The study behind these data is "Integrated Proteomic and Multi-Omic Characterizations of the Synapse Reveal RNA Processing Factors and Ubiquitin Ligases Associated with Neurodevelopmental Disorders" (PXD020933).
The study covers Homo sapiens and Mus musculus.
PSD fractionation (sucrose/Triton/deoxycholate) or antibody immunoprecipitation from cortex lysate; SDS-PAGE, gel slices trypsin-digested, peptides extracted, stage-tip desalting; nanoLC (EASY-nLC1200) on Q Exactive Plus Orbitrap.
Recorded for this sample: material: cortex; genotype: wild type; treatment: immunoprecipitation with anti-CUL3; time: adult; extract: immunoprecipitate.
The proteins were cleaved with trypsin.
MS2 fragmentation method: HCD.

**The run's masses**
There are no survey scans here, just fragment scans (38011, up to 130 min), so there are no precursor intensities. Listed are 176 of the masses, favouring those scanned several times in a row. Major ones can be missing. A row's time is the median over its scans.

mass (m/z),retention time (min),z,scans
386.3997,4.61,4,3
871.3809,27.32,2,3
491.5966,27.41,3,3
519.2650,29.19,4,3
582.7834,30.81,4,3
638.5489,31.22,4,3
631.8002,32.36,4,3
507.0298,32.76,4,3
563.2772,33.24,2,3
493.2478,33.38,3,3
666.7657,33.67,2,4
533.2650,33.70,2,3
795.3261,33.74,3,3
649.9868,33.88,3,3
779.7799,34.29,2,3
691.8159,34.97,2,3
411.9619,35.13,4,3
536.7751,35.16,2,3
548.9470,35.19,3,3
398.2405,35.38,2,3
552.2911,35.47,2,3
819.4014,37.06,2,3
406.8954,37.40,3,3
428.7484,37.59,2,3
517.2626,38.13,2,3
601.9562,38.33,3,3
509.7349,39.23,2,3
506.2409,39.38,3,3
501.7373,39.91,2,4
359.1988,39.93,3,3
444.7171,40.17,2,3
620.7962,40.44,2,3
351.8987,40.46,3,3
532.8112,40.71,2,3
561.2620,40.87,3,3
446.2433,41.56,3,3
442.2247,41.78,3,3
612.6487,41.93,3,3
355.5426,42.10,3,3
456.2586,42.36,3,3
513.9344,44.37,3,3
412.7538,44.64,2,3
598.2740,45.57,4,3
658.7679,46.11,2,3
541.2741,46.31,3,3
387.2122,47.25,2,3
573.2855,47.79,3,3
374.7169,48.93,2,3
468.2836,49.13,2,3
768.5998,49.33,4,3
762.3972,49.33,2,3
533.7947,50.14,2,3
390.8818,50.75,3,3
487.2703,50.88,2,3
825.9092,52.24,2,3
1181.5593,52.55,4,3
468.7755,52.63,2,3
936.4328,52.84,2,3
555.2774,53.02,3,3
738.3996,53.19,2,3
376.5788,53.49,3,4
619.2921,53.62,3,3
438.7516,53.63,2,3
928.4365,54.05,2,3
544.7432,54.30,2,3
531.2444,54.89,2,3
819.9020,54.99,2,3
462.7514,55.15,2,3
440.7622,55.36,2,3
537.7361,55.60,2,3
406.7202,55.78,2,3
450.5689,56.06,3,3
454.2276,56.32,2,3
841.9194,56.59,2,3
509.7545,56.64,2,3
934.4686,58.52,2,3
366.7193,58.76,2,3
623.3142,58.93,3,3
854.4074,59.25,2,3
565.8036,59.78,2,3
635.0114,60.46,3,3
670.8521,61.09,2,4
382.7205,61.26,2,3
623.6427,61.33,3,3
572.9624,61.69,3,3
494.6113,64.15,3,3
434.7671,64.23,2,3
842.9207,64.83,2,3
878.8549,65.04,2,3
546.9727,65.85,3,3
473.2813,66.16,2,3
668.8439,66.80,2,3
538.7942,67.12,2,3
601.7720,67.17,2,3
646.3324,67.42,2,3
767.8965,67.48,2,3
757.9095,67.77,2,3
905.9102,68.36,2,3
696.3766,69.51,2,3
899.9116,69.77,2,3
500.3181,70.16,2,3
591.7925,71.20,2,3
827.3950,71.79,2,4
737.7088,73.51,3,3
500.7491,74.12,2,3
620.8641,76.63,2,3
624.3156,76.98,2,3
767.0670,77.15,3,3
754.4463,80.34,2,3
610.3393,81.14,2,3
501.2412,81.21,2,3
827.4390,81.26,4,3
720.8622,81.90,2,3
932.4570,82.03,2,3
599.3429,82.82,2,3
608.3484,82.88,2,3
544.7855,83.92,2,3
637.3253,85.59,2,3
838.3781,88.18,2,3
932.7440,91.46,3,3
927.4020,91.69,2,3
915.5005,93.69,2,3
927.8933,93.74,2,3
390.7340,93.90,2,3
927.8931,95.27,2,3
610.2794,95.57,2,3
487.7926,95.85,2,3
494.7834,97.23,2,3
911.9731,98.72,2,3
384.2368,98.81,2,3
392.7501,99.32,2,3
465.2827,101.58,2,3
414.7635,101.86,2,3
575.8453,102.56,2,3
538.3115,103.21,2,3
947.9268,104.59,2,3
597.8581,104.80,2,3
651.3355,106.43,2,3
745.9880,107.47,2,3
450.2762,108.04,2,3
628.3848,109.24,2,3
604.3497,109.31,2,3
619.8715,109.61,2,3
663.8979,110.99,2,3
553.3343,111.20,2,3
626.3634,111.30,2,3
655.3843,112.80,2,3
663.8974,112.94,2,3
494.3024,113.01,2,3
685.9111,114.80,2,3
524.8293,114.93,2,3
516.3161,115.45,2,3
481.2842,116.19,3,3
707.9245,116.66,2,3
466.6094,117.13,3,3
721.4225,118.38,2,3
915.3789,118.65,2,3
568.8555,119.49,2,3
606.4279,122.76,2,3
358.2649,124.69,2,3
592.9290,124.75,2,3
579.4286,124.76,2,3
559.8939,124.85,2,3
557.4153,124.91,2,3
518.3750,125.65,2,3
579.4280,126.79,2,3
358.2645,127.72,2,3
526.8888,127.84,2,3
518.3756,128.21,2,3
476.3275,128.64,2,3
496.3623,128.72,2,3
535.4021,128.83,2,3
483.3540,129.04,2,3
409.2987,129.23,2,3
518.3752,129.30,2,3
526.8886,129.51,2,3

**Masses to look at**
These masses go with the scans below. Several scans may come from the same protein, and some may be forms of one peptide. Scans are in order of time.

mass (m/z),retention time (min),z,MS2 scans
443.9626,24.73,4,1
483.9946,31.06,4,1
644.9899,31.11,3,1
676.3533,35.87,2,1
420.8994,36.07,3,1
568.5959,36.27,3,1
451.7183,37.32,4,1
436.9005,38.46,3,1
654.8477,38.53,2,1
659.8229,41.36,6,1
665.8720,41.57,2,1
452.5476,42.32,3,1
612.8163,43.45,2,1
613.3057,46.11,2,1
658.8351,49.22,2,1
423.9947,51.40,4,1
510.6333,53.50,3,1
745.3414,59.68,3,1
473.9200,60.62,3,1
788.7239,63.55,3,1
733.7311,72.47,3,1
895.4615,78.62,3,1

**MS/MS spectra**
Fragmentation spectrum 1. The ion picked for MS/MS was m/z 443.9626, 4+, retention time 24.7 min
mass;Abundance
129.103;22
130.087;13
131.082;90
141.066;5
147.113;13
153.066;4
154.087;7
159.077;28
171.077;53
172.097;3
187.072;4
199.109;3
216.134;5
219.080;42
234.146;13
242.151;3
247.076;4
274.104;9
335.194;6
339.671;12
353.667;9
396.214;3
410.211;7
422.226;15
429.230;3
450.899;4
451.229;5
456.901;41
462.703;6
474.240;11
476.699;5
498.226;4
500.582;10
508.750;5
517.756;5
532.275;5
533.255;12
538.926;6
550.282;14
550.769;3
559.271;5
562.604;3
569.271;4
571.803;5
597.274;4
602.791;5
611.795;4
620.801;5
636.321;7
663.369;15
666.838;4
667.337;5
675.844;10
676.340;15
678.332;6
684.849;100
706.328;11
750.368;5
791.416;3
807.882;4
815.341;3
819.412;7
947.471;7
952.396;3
Candidates:
1) SADMPEREGHLQSTSK (99%)
From: Myosin phosphatase Rho-interacting protein (Mprip, Q5SWZ5)
Ions assigned:
y1-H2O 129.103
y1-NH3 130.087
a2 131.082
b2-H2O 141.066
y1 147.113
b2 159.077
int AD 187.072
y2-H2O 216.134
int DM-CO 219.080
y2 234.146
int LQ 242.151
int DM 247.076
b3 274.104
y3 335.194
y4 422.226
y8^2 429.230
y12^3 456.901
y13^3 500.582
y5-H2O 532.275
y5-NH3 533.255
y14^3 538.926
y5 550.282
y15^3 562.604
int PEREG 569.271
y10^2 571.803
y11^2 636.321
y6 663.369
y12-H2O^2 675.844
y12-NH3^2 676.340
y12^2 684.849
int PEREGH 706.328
y13^2 750.368
y14^2 807.882

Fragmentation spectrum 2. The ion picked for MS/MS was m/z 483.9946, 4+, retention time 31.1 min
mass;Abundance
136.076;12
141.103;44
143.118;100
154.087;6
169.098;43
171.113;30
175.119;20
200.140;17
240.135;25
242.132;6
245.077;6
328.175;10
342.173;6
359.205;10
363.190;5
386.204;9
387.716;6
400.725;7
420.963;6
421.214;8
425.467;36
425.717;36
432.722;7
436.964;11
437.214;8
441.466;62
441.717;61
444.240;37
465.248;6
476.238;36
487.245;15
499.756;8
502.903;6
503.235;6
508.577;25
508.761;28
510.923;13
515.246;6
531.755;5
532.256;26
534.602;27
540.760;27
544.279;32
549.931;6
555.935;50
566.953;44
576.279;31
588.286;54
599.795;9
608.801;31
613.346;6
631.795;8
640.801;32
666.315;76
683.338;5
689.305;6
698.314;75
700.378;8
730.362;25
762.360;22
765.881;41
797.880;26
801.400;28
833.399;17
Candidates:
1) AVPAAKDEAESM[Oxidation]SGLRER (99%)
From: Myosin phosphatase Rho-interacting protein (Mprip, Q5SWZ5)
Ions assigned:
int PA-CO 141.103
a2 143.118
int PA 169.098
b2 171.113
y1 175.119
int AK 200.140
int PAA 240.135
int DE 245.077
y6^2 359.205
int AAKD 386.204
y7-CH4SO^2 400.725
y7^2 432.722
y16^4 441.466
y16^4 13C 441.717
y8-CH4SO^2 444.240
y8^2 476.238
y13^3 508.577
y9-CH4SO^2 508.761
y9-H2O^2 531.755
y14^3 532.256
y9^2 540.760
y10-CH4SO^2 544.279
y15^3 555.935
y10^2 576.279
y16^3 588.286
y11-CH4SO^2 608.801
y5-NH3 613.346
y11-H2O^2 631.795
y11^2 640.801
y12-CH4SO^2 666.315
y12-H2O^2 689.305
y12^2 698.314
y6-NH3 700.378
y13-CH4SO^2 730.362
y13^2 762.360
y14-CH4SO^2 765.881
y14^2 797.880
y15-CH4SO^2 801.400
y15^2 833.399

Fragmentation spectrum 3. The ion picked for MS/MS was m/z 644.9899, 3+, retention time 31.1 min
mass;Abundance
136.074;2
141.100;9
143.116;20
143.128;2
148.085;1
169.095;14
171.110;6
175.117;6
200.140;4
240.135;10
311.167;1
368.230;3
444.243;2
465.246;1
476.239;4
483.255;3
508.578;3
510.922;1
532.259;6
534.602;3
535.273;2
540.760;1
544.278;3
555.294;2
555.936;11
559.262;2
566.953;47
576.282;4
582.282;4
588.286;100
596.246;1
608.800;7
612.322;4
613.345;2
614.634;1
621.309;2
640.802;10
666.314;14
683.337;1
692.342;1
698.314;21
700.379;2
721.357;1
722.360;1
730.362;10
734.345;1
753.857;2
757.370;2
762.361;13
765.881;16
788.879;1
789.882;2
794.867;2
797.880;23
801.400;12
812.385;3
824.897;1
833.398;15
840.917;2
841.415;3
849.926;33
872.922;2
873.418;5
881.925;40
The same neutral mass as scan 2, at another charge and at about the same time. The peaks in common include scan 2's y10^2, y11^2, y12^2, y13^2, y14^2, y15^2, y15^3 and y16^3.
Candidates:
1) AVPAAKDEAESM[Oxidation]SGLRER (99%)
From: Myosin phosphatase Rho-interacting protein (Mprip, Q5SWZ5)
Ions assigned:
a2 143.116
b2 171.110
y1 175.117
int PAA 240.135
int PAAK 368.230
y8-CH4SO^2 444.243
y8^2 476.239
int PAAKD 483.255
y9^2 540.760
y10-CH4SO^2 544.278
y15^3 555.936
y10^2 576.282
y16^3 588.286
y11-CH4SO^2 608.800
y5-NH3 613.345
y17^3 621.309
y11^2 640.802
y12-CH4SO^2 666.314
y12^2 698.314
y6-NH3 700.379
y13-CH4SO^2 730.362
y13^2 762.361
y14-CH4SO^2 765.881
y14-H2O^2 788.879
y14^2 797.880
y15-CH4SO^2 801.400
y15^2 833.398
y16-CH4SO^2 849.926
y16-H2O^2 872.922
y16-NH3^2 873.418
y16^2 881.925

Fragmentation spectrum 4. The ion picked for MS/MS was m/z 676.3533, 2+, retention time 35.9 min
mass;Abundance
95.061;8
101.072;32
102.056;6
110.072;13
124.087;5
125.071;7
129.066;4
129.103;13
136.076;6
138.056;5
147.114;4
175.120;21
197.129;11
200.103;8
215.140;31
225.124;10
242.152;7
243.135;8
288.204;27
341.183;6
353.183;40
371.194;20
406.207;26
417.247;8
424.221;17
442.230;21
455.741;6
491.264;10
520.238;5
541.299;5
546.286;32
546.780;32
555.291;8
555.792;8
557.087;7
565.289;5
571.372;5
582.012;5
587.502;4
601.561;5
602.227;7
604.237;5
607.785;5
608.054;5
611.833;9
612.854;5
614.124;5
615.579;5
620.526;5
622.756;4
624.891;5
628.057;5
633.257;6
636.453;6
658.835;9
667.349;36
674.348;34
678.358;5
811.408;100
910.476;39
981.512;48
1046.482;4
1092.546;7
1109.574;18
Candidates:
1) ELQAVHQEELR (99%)
From: Myosin phosphatase Rho-interacting protein (Mprip, Q5SWZ5)
Ions assigned:
Q immonium 101.072
a1 102.056
H immonium 110.072
y1 175.120
int QA 200.103
a2 215.140
b2-H2O 225.124
int LQ 242.152
b2 243.135
y2 288.204
b3-H2O 353.183
b3 371.194
y6^2 406.207
y3 417.247
b4-H2O 424.221
b4 442.230
y7^2 455.741
y8^2 491.264
b5 541.299
y4 546.286
y9-NH3^2 546.780
y9^2 555.291
y9^2 13C 555.792
y10^2 611.833
precursor-H2O^2 667.349
y5 674.348
b6 678.358
y6 811.408
y7 910.476
y8 981.512
y9-NH3 1092.546
y9 1109.574

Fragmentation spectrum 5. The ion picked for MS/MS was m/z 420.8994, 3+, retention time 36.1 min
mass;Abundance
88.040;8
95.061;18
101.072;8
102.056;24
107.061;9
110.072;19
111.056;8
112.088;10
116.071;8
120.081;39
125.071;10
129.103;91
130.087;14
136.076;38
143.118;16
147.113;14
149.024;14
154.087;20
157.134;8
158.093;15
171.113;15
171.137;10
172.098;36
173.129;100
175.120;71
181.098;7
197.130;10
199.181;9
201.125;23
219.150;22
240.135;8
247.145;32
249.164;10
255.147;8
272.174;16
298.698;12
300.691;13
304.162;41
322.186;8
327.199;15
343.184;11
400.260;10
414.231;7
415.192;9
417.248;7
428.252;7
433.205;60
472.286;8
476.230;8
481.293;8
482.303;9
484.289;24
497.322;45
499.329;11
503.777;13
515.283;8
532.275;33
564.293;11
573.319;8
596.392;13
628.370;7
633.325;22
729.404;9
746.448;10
Candidates:
1) SLKEGLTVQ[Deamidated]ER (99%)
From: Myosin phosphatase Rho-interacting protein (Mprip, Q5SWZ5)
Ions assigned:
E immonium 102.056
R-NH3 immonium 112.088
y1-NH3 158.093
a2 173.129
y1 175.120
b2 201.125
y2 304.162
y3-H2O 415.192
int LKEG 428.252
y3 433.205
b5 515.283
y4 532.275
b6 628.370
y5 633.325

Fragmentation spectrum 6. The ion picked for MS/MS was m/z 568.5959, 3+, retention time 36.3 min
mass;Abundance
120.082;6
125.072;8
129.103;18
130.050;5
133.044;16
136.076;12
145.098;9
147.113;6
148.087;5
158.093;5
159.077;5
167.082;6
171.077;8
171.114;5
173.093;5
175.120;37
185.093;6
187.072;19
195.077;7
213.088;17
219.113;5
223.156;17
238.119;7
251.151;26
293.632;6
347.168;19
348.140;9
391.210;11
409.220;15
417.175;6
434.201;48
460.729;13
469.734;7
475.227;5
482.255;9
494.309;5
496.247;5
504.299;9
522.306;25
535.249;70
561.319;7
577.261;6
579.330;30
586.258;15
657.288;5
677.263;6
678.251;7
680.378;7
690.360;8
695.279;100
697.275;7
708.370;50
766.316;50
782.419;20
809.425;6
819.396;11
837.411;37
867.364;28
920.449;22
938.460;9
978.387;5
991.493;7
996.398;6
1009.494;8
Candidates:
1) HLGTLGEETAC[Carbamidomethyl]TSGDR (99%)
From: Myosin phosphatase Rho-interacting protein (Mprip, Q5SWZ5)
Ions assigned:
C(cam) immonium 133.044
int TA-CO 145.098
y1-NH3 158.093
int GT 159.077
int LG 171.114
int TA 173.093
y1 175.120
int GE 187.072
a2 223.156
b2 251.151
y3 347.168
y6^2 348.140
b4-H2O 391.210
b4 409.220
y4-NH3 417.175
y4 434.201
b9-H2O^2 460.729
b9^2 469.734
a5 494.309
b10-H2O^2 496.247
b5-H2O 504.299
b5 522.306
y5 535.249
b6-H2O 561.319
b6 579.330
y6-H2O 677.263
y6-NH3 678.251
a7 680.378
b7-H2O 690.360
y6 695.279
b7 708.370
y7 766.316
b8-H2O 819.396
b8 837.411
y8 867.364
b9-H2O 920.449
b9 938.460
b10-H2O 991.493
y9 996.398
b10 1009.494

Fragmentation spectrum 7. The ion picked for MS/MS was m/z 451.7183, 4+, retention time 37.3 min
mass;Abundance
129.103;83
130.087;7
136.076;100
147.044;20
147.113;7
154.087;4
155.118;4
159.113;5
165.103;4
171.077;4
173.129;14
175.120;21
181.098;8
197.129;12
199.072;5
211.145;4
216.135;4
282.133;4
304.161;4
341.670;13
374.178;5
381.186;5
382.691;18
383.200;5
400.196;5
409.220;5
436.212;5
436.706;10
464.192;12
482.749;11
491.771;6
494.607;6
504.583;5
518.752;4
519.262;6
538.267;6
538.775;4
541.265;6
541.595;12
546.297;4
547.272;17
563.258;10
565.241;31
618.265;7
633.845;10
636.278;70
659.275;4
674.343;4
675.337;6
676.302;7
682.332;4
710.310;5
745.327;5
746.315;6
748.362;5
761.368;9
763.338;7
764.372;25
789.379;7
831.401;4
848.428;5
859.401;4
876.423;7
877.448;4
Candidates:
1) YQRDFESLKATC[Carbamidomethyl]ER isolated at M+1 (99%)
From: Myosin phosphatase Rho-interacting protein (Mprip, Q5SWZ5)
Ions assigned:
Y immonium 136.076
y1 175.120
b4^2 282.133
y2 304.161
y6-NH3^2 374.178
y6^2 382.691
int QRD 400.196
y3 464.192
y8^2 482.749
y12^3 504.583
y9-H2O^2 538.267
y9^2 547.272
b4 563.258
y4 565.241
y5-H2O 618.265
y5 636.278
y6 764.372
y7 877.448

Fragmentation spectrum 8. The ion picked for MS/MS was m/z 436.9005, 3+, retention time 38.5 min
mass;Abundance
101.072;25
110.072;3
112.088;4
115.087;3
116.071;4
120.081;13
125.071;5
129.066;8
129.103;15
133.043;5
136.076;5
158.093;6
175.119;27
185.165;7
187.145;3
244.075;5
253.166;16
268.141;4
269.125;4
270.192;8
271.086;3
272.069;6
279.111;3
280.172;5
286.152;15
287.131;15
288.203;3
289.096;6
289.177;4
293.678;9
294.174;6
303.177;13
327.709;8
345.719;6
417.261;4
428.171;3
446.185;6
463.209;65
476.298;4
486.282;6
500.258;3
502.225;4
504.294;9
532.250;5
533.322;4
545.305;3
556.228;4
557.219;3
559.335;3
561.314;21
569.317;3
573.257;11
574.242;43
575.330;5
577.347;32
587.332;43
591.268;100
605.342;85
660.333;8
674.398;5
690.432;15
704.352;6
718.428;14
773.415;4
Candidates:
1) IRFSTIQC[Carbamidomethyl]QR (99%)
From: Myosin phosphatase Rho-interacting protein (Mprip, Q5SWZ5)
Ions assigned:
Q immonium 101.072
R-NH3 immonium 112.088
F immonium 120.081
C(cam) immonium 133.043
y1-NH3 158.093
y1 175.119
b2-NH3 253.166
b2 270.192
y2-NH3 286.152
int QC[Carbamidomethyl] 289.096
y2 303.177
b3 417.261
y3-NH3 446.185
y3 463.209
a4 476.298
b4-H2O 486.282
b4 504.294
y4-H2O 573.257
y4-NH3 574.242
a5 577.347
b5-H2O 587.332
y4 591.268
b5 605.342
a6 690.432
y5 704.352
b6 718.428

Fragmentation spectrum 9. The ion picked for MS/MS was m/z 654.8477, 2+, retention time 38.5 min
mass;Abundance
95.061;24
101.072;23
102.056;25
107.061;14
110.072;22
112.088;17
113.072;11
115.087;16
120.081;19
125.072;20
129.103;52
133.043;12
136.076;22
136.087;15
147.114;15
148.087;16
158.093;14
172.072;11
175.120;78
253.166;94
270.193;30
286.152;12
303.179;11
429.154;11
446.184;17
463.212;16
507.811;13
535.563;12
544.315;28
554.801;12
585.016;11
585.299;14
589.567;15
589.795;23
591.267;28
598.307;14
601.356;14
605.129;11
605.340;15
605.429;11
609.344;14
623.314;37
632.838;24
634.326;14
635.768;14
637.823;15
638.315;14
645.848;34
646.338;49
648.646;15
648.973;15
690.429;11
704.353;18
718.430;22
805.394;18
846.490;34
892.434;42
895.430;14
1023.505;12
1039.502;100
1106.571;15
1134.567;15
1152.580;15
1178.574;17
Same neutral mass as scan 8, in a different charge state and at about the same time. Shared peaks include scan 8's b2, b5, b6, y1, y2, y3, y4 and y5.
Candidates:
1) IRFSTIQC[Carbamidomethyl]QR (99%)
From: Myosin phosphatase Rho-interacting protein (Mprip, Q5SWZ5)
Ions assigned:
Q immonium 101.072
R-NH3 immonium 112.088
F immonium 120.081
C(cam) immonium 133.043
y1-NH3 158.093
y1 175.120
b2-NH3 253.166
b2 270.193
y2-NH3 286.152
y2 303.179
y3-NH3 446.184
y3 463.212
y9-NH3^2 589.795
y4 591.267
y9^2 598.307
b5 605.340
precursor-H2O^2 645.848
precursor-NH3^2 646.338
a6 690.429
y5 704.353
b6 718.430
y6 805.394
b7 846.490
y7 892.434
y8 1039.502
b9 1134.567
y9-NH3 1178.574

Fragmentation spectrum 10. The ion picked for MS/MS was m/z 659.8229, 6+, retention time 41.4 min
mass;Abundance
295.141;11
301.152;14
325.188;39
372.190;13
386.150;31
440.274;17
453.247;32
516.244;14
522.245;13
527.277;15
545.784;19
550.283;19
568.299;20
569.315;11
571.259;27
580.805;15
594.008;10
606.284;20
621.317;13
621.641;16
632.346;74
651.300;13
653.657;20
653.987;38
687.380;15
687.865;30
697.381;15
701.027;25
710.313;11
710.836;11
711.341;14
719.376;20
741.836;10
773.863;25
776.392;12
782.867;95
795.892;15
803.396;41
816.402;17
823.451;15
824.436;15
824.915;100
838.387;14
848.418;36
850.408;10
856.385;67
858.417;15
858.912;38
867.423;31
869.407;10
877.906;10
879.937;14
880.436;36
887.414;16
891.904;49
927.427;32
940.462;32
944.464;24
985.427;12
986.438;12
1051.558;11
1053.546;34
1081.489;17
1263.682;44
Candidates:
1) TQAEQEKEHPIESGM[Oxidation]AAPVQQPC[Carbamidomethyl]QPILNEQEHRK (90%)
From: Myosin phosphatase Rho-interacting protein (Mprip, Q5SWZ5)
Ions assigned:
b3 301.152
int PVQ 325.188
int QPC[Carbamidomethyl] 386.150
y3 440.274
int PVQQ 453.247
b14^3 522.245
y8^2 527.277
y13^3 550.283
y4 569.315
b15^3 571.259
y32^6 621.641
y10^2 632.346
y11-NH3^2 687.865
y5 697.381
y17^3 701.027
b12^2 710.836
b12^2 13C 711.341
b14-H2O^2 773.863
y12^2 776.392
b14^2 782.867
y21^3 816.402
y13^2 824.915
b15^2 856.385
y14-H2O^2 879.937
y14-NH3^2 880.436
b16^2 891.904
b17^2 927.427
y7 940.462
y15-NH3^2 944.464
y8 1053.546
b9 1081.489
y10 1263.682

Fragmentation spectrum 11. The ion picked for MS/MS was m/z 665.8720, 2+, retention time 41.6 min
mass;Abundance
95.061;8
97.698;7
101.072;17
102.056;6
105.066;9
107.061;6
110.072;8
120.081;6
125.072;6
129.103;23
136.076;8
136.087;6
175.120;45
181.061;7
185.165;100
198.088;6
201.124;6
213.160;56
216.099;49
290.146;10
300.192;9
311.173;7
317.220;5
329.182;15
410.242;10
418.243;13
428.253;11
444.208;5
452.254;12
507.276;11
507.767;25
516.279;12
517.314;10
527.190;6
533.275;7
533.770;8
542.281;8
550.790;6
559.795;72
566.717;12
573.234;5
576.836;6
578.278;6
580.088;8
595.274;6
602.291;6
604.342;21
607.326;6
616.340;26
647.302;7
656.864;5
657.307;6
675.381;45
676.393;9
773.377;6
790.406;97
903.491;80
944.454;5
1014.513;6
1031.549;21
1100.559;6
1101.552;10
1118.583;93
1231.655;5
Candidates:
1) VLSQLDASVKDR (99%)
From: Myosin phosphatase Rho-interacting protein (Mprip, Q5SWZ5)
Ions assigned:
Q immonium 101.072
y1 175.120
a2 185.165
int SQ-H2O 198.088
int LS 201.124
b2 213.160
int SQ 216.099
y2 290.146
b3 300.192
int LSQ-H2O 311.173
int LSQ 329.182
b4-H2O 410.242
y3 418.243
b4 428.253
int SQLD 444.208
y8^2 452.254
y9-H2O^2 507.276
y9-NH3^2 507.767
y9^2 516.279
y4 517.314
y10-H2O^2 550.790
y10^2 559.795
y5 604.342
y11-H2O^2 607.326
y11^2 616.340
precursor-H2O^2 656.864
y6 675.381
y7-NH3 773.377
y7 790.406
y8 903.491
y9 1031.549
y10-NH3 1101.552
y10 1118.583

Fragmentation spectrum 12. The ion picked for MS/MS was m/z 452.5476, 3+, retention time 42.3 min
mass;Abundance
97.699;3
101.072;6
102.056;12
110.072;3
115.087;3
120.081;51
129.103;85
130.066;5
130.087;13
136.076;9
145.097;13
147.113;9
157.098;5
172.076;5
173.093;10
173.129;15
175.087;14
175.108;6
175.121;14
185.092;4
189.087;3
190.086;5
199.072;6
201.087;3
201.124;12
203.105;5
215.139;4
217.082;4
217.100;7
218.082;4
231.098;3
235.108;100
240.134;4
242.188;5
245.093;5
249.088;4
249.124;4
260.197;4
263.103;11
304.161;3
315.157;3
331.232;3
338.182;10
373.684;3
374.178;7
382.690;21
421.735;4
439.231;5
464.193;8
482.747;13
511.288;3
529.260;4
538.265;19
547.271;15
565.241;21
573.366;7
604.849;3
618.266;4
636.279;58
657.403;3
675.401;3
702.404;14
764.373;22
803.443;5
Candidates:
1) DFESLKATC[Carbamidomethyl]ER (99%)
From: Myosin phosphatase Rho-interacting protein (Mprip, Q5SWZ5)
Ions assigned:
E immonium 102.056
F immonium 120.081
int AT-CO 145.097
int AT 173.093
int SL-CO 173.129
y1 175.121
int ES-CO 189.087
int ES-H2O 199.072
int SL 201.124
int ES 217.082
a2 235.108
int LK 242.188
b2-H2O 245.093
b2 263.103
y2 304.161
y6-H2O^2 373.684
y6-NH3^2 374.178
y6^2 382.690
y7^2 439.231
y3 464.193
y8^2 482.747
y9-H2O^2 538.265
y9^2 547.271
y4 565.241
y5-H2O 618.266
y5 636.279
y6 764.373

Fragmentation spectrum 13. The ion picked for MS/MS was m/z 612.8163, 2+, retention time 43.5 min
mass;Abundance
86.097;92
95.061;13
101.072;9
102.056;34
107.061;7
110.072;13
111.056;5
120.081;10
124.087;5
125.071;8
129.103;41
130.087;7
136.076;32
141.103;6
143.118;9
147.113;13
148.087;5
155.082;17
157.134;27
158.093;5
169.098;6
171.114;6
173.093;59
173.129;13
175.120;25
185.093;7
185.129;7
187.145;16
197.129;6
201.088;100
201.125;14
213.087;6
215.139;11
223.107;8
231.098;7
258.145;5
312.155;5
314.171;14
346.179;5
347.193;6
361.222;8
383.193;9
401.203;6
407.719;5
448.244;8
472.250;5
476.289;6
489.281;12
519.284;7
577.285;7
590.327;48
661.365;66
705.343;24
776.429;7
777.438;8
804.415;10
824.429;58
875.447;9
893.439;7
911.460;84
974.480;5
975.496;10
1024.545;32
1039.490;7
Candidates:
1) AELSYATQSVR (99%)
From: Myosin phosphatase Rho-interacting protein (Mprip, Q5SWZ5)
Ions assigned:
L/I immonium 86.097
Q immonium 101.072
E immonium 102.056
Y immonium 136.076
y1-NH3 158.093
a2 173.093
int LS-CO 173.129
y1 175.120
b2 201.088
int LS 201.125
b3 314.171
y3 361.222
b4-H2O 383.193
b4 401.203
y4-NH3 472.250
y4 489.281
y5 590.327
y6 661.365
y7 824.429
y8 911.460
y9 1024.545

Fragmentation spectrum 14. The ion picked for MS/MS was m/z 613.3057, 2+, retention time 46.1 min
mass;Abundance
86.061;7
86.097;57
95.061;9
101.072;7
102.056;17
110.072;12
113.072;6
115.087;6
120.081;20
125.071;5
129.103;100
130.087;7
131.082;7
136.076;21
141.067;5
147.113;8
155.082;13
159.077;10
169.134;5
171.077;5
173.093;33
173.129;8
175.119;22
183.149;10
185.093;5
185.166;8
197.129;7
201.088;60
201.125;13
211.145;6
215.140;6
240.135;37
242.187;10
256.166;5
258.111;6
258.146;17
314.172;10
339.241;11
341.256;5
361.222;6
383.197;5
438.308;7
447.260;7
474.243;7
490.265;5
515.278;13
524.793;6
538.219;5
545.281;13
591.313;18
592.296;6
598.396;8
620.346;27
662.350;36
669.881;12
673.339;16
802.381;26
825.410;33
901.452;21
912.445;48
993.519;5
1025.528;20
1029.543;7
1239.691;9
Compared with scan 13, this peptide measures about 0.98 Da heavier. Shared peaks include scan 13's b2, b3, y1 and y3. Moved by the same mass: scan 13's y4 to 490.265, y5 to 591.313, y6 to 662.350, y7 to 825.410, y8 to 912.445.
Candidates:
1) AELSYATQ[Deamidated]SVR (98%)
From: Myosin phosphatase Rho-interacting protein (Mprip, Q5SWZ5)
Ions assigned:
L/I immonium 86.097
E immonium 102.056
Y immonium 136.076
a2 173.093
y1 175.119
b2 201.088
b3 314.172
y3 361.222
b4-H2O 383.197
y4 490.265
y5 591.313
y6 662.350
y7 825.410
y8 912.445
y9 1025.528

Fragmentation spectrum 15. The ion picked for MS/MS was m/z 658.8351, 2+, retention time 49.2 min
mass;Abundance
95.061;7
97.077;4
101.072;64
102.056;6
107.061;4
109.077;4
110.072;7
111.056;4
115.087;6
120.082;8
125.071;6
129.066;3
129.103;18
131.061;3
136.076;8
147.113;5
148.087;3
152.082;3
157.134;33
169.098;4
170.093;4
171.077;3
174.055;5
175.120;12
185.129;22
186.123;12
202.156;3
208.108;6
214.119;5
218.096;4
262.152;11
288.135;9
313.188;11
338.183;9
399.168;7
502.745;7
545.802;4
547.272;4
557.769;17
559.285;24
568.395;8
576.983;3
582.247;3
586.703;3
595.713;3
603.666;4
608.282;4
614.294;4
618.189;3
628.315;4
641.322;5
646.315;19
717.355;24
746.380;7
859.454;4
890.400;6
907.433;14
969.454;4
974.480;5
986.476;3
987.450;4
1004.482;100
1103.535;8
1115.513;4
Candidates:
1) ALQPW[Trp->Kynurenin]ASPAESR (90%)
From: Myosin phosphatase Rho-interacting protein (Mprip, Q5SWZ5)
Ions assigned:
Q immonium 101.072
E immonium 102.056
a2 157.134
int PA 169.098
y1 175.120
b2 185.129
y2 262.152
int PW[Trp->Kynurenin] 288.135
b3 313.188
y9^2 502.745
y10-H2O^2 557.769
y5 559.285
int PW[Trp->Kynurenin]ASPA 614.294
y6 646.315
y7 717.355
y8-NH3 890.400
y8 907.433
y9-H2O 986.476
y9-NH3 987.450
y9 1004.482
y10-NH3 1115.513

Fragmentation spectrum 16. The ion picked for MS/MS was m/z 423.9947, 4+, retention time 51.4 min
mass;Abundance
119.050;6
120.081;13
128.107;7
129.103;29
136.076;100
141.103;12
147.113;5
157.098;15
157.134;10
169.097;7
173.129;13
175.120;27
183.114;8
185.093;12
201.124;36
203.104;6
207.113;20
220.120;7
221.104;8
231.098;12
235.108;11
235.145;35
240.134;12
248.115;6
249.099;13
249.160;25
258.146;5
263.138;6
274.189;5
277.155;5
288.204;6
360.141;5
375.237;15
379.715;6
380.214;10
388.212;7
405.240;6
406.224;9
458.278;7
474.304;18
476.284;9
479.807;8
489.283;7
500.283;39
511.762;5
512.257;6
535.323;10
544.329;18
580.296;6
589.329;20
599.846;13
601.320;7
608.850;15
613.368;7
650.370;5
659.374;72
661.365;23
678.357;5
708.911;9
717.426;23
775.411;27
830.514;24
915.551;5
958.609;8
Candidates:
1) LYVTEEKLKDVTVR (99%)
From: Myosin phosphatase Rho-interacting protein (Mprip, Q5SWZ5)
Ions assigned:
Y immonium 136.076
int VT-CO 173.129
y1 175.120
int VT-H2O 183.114
int VT 201.124
int TE-CO 203.104
int TE 231.098
int YV-CO 235.145
int EK-H2O 240.134
a2 249.160
int EK 258.146
int YV 263.138
y2 274.189
b2 277.155
int TEE 360.141
y3 375.237
y4 474.304
y8^2 479.807
y9-H2O^2 535.323
y9^2 544.329
y5 589.329
y10-H2O^2 599.846
y10^2 608.850
y11-H2O^2 650.370
y11^2 659.374
y12^2 708.911
y6 717.426
y7 830.514
y8 958.609

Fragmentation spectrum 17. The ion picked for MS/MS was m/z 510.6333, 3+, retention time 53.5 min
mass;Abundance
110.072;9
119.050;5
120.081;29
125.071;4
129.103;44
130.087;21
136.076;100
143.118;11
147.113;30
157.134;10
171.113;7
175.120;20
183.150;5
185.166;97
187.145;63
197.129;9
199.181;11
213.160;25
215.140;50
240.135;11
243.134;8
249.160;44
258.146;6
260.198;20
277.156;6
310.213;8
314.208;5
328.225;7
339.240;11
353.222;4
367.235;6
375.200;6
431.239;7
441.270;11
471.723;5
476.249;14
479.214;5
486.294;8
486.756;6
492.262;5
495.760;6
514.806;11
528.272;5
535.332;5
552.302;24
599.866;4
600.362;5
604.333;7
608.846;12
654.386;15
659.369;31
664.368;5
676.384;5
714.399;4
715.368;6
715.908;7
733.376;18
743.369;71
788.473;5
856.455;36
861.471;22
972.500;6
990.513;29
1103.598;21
Candidates:
1) VITLIEKENTELK (99%)
From: Myosin phosphatase Rho-interacting protein (Mprip, Q5SWZ5)
Ions assigned:
y1-H2O 129.103
y1-NH3 130.087
y1 147.113
a2 185.166
b2 213.160
y2 260.198
int ITL-H2O 310.213
b3 314.208
int ITL 328.225
y7^2 431.239
y8-H2O^2 486.756
y8^2 495.760
y9^2 552.302
y5 604.333
y10^2 608.846
y11^2 659.369
y6-H2O 715.368
y12^2 715.908
y6 733.376
y7 861.471
y8-H2O 972.500
y8 990.513
y9 1103.598

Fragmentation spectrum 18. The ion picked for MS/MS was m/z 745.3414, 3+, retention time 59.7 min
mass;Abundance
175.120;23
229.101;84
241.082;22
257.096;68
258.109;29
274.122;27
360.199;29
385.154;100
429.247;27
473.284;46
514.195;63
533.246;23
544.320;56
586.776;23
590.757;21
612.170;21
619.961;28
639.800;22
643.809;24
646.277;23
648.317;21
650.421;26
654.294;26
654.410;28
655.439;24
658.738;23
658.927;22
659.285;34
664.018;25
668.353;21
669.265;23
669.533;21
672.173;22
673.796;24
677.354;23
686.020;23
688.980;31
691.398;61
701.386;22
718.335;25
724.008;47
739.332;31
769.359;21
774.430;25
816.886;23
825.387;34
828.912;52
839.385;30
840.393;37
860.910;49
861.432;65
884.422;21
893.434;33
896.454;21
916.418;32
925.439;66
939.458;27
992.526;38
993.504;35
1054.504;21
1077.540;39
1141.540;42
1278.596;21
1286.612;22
Candidates:
1) C[Pyro-carbamidomethyl]LQEAENKHSESM[Oxidation]FALQGR (75%)
From: Myosin phosphatase Rho-interacting protein (Mprip, Q5SWZ5), if the peptide is right
Ions assigned:
y1 175.120
a2 229.101
b2 257.096
int QE 258.109
y3 360.199
b3 385.154
y4 473.284
b4 514.195
y5 544.320
b10^2 590.757
y11^2 639.800
b11-H2O^2 646.277
y6 691.398
precursor-CH4SO^3 724.008
precursor-H2O^3 739.332
y7-CH4SO 774.430
y14-NH3^2 816.886
y14^2 825.387
y15-CH4SO^2 828.912
y15^2 860.910
y16-H2O^2 916.418
y9 1054.504
y10-CH4SO 1077.540
y10 1141.540
y11 1278.596

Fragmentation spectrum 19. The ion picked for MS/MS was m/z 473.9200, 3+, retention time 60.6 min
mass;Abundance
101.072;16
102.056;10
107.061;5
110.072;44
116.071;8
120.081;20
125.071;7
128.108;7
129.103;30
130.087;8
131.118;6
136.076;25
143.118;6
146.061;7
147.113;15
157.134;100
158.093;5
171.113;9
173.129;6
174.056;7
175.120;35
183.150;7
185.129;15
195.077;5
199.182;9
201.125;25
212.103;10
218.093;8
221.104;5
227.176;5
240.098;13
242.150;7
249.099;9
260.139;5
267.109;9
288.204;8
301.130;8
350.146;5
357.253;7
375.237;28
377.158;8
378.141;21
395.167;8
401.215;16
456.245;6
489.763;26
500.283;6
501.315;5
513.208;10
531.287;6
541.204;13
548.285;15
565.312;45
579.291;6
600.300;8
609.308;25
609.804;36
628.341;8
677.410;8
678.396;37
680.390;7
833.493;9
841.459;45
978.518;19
Candidates:
1) ALQEHYIW[Trp->Kynurenin]SLR (90%)
From: Myosin phosphatase Rho-interacting protein (Mprip, Q5SWZ5)
Ions assigned:
Q immonium 101.072
E immonium 102.056
H immonium 110.072
Y immonium 136.076
a2 157.134
y1-NH3 158.093
int SL-CO 173.129
y1 175.120
b2 185.129
int SL 201.125
int LQ 242.150
int EH-H2O 249.099
int EH 267.109
y2 288.204
int HY 301.130
y3 375.237
int QEH-H2O 377.158
int QEH 395.167
y7^2 489.763
y4-NH3 548.285
y4 565.312
b5 579.291
y9-H2O^2 609.308
y9-NH3^2 609.804
y5 678.396
y6 841.459
y7 978.518

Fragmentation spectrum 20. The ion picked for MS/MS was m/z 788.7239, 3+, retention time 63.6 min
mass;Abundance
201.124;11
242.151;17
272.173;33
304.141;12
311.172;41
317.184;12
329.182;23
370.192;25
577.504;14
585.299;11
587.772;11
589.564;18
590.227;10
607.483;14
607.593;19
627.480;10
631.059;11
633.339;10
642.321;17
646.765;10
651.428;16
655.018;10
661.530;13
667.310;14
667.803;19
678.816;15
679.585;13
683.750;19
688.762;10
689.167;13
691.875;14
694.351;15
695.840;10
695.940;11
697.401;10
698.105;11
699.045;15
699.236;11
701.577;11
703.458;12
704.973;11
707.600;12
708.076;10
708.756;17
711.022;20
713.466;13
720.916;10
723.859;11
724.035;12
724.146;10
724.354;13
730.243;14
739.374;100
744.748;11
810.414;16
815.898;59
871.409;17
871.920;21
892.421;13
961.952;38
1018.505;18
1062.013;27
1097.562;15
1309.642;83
Candidates:
1) GALSLYQ[Deamidated]PSHPDSSLAPGPSEPR (98%)
From: Myosin phosphatase Rho-interacting protein (Mprip, Q5SWZ5)
Ions assigned:
int LS 201.124
b3 242.151
y2 272.173
b4-H2O 311.172
b4 329.182
y7^2 370.192
y5 585.299
y6 642.321
y14^2 723.859
y7 739.374
y8 810.414
y16^2 815.898
y17-H2O^2 871.409
y18^2 961.952
y20^2 1062.013
y11 1097.562
y13 1309.642

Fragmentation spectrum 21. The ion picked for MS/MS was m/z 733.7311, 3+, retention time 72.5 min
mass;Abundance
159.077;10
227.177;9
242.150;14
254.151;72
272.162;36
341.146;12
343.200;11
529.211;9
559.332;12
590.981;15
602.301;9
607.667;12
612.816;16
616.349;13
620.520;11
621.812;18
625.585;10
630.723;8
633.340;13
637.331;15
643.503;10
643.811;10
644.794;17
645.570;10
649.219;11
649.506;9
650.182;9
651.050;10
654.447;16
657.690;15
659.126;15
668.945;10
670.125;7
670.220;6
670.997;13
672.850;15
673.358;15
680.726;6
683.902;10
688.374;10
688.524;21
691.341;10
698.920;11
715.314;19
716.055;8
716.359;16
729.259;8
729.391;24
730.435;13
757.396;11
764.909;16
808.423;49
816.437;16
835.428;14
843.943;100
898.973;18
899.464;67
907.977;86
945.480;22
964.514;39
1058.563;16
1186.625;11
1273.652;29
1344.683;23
Candidates:
1) ASLLQASALASQLEQERQQK (99%)
From: Myosin phosphatase Rho-interacting protein (Mprip, Q5SWZ5)
Ions assigned:
b2 159.077
int LL 227.177
int LQ 242.150
b3-H2O 254.151
b3 272.162
int ASAL 343.200
y4 559.332
y10^2 637.331
y11^2 672.850
y5 688.374
y12^2 729.391
y13^2 764.909
y14^2 808.423
y6 816.437
y15-NH3^2 835.428
y15^2 843.943
b17^2 898.973
y16-NH3^2 899.464
y16^2 907.977
y7 945.480
y17^2 964.514
y8 1058.563
y9 1186.625
y10 1273.652
y11 1344.683

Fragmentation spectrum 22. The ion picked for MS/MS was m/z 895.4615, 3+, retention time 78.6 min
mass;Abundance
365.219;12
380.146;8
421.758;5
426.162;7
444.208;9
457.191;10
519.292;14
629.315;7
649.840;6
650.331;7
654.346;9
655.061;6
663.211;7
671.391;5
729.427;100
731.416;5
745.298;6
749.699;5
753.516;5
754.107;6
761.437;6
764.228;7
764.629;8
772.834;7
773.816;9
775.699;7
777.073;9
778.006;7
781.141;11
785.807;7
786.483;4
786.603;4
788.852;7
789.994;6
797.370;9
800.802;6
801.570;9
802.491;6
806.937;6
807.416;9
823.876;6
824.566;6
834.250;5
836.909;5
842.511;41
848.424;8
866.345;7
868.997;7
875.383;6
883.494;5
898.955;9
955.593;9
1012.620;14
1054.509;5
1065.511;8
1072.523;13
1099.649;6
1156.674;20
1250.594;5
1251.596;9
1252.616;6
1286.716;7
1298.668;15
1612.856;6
Candidates:
1) DAKEPLSTTEPTEEGSGILPLGSVTR (90%)
From: Myosin phosphatase Rho-interacting protein (Mprip, Q5SWZ5)
Ions assigned:
y7^2 365.219
y8^2 421.758
b4 444.208
int EPTE 457.191
y5 519.292
int PLSTTE 629.315
b6 654.346
y7 729.427
y16^2 806.937
y8 842.511
y9 955.593
y10 1012.620
b10-H2O 1054.509
b10 1072.523
y11 1099.649
y12 1156.674
b12-H2O 1252.616
y16 1612.856

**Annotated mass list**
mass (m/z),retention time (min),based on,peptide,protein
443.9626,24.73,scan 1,SADMPEREGHLQSTSK,Mprip
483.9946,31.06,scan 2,AVPAAKDEAESM[Oxidation]SGLRER,Mprip
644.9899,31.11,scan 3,AVPAAKDEAESM[Oxidation]SGLRER,Mprip
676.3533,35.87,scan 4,ELQAVHQEELR,Mprip
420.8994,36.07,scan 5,SLKEGLTVQ[Deamidated]ER,Mprip
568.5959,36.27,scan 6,HLGTLGEETAC[Carbamidomethyl]TSGDR,Mprip
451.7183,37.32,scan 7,YQRDFESLKATC[Carbamidomethyl]ER isolated at M+1,Mprip
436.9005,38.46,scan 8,IRFSTIQC[Carbamidomethyl]QR,Mprip
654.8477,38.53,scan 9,IRFSTIQC[Carbamidomethyl]QR,Mprip
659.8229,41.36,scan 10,TQAEQEKEHPIESGM[Oxidation]AAPVQQPC[Carbamidomethyl]QPILNEQEHRK,Mprip
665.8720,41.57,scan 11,VLSQLDASVKDR,Mprip
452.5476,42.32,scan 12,DFESLKATC[Carbamidomethyl]ER,Mprip
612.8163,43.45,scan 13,AELSYATQSVR,Mprip
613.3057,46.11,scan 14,AELSYATQ[Deamidated]SVR,Mprip
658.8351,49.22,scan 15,ALQPW[Trp->Kynurenin]ASPAESR,Mprip
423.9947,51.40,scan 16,LYVTEEKLKDVTVR,Mprip
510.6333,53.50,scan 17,VITLIEKENTELK,Mprip
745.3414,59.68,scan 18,C[Pyro-carbamidomethyl]LQEAENKHSESM[Oxidation]FALQGR (uncertain),"Mprip, if the peptide is right"
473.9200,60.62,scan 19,ALQEHYIW[Trp->Kynurenin]SLR,Mprip
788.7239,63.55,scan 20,GALSLYQ[Deamidated]PSHPDSSLAPGPSEPR,Mprip
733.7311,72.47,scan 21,ASLLQASALASQLEQERQQK,Mprip
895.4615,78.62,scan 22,DAKEPLSTTEPTEEGSGILPLGSVTR,Mprip

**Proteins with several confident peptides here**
- Scans 1, 2, 3, 4, 5, 6, 7, 8, 9, 10, 11, 12, 13, 14, 15, 16, 17, 19, 20, 21 and 22: 18 peptides of Myosin phosphatase Rho-interacting protein (Mprip, Q5SWZ5). These scans cover residues 1071-1096, 1135-1150, 1162-1171, 1230-1243, 1275-1294, 1358-1403, 1481-1496, 1512-1522, 1748-1760, 1816-1827, 1851-1913, 1944-1957 and 2247-2257 of its 2269 residues. Scan 18 may belong here too.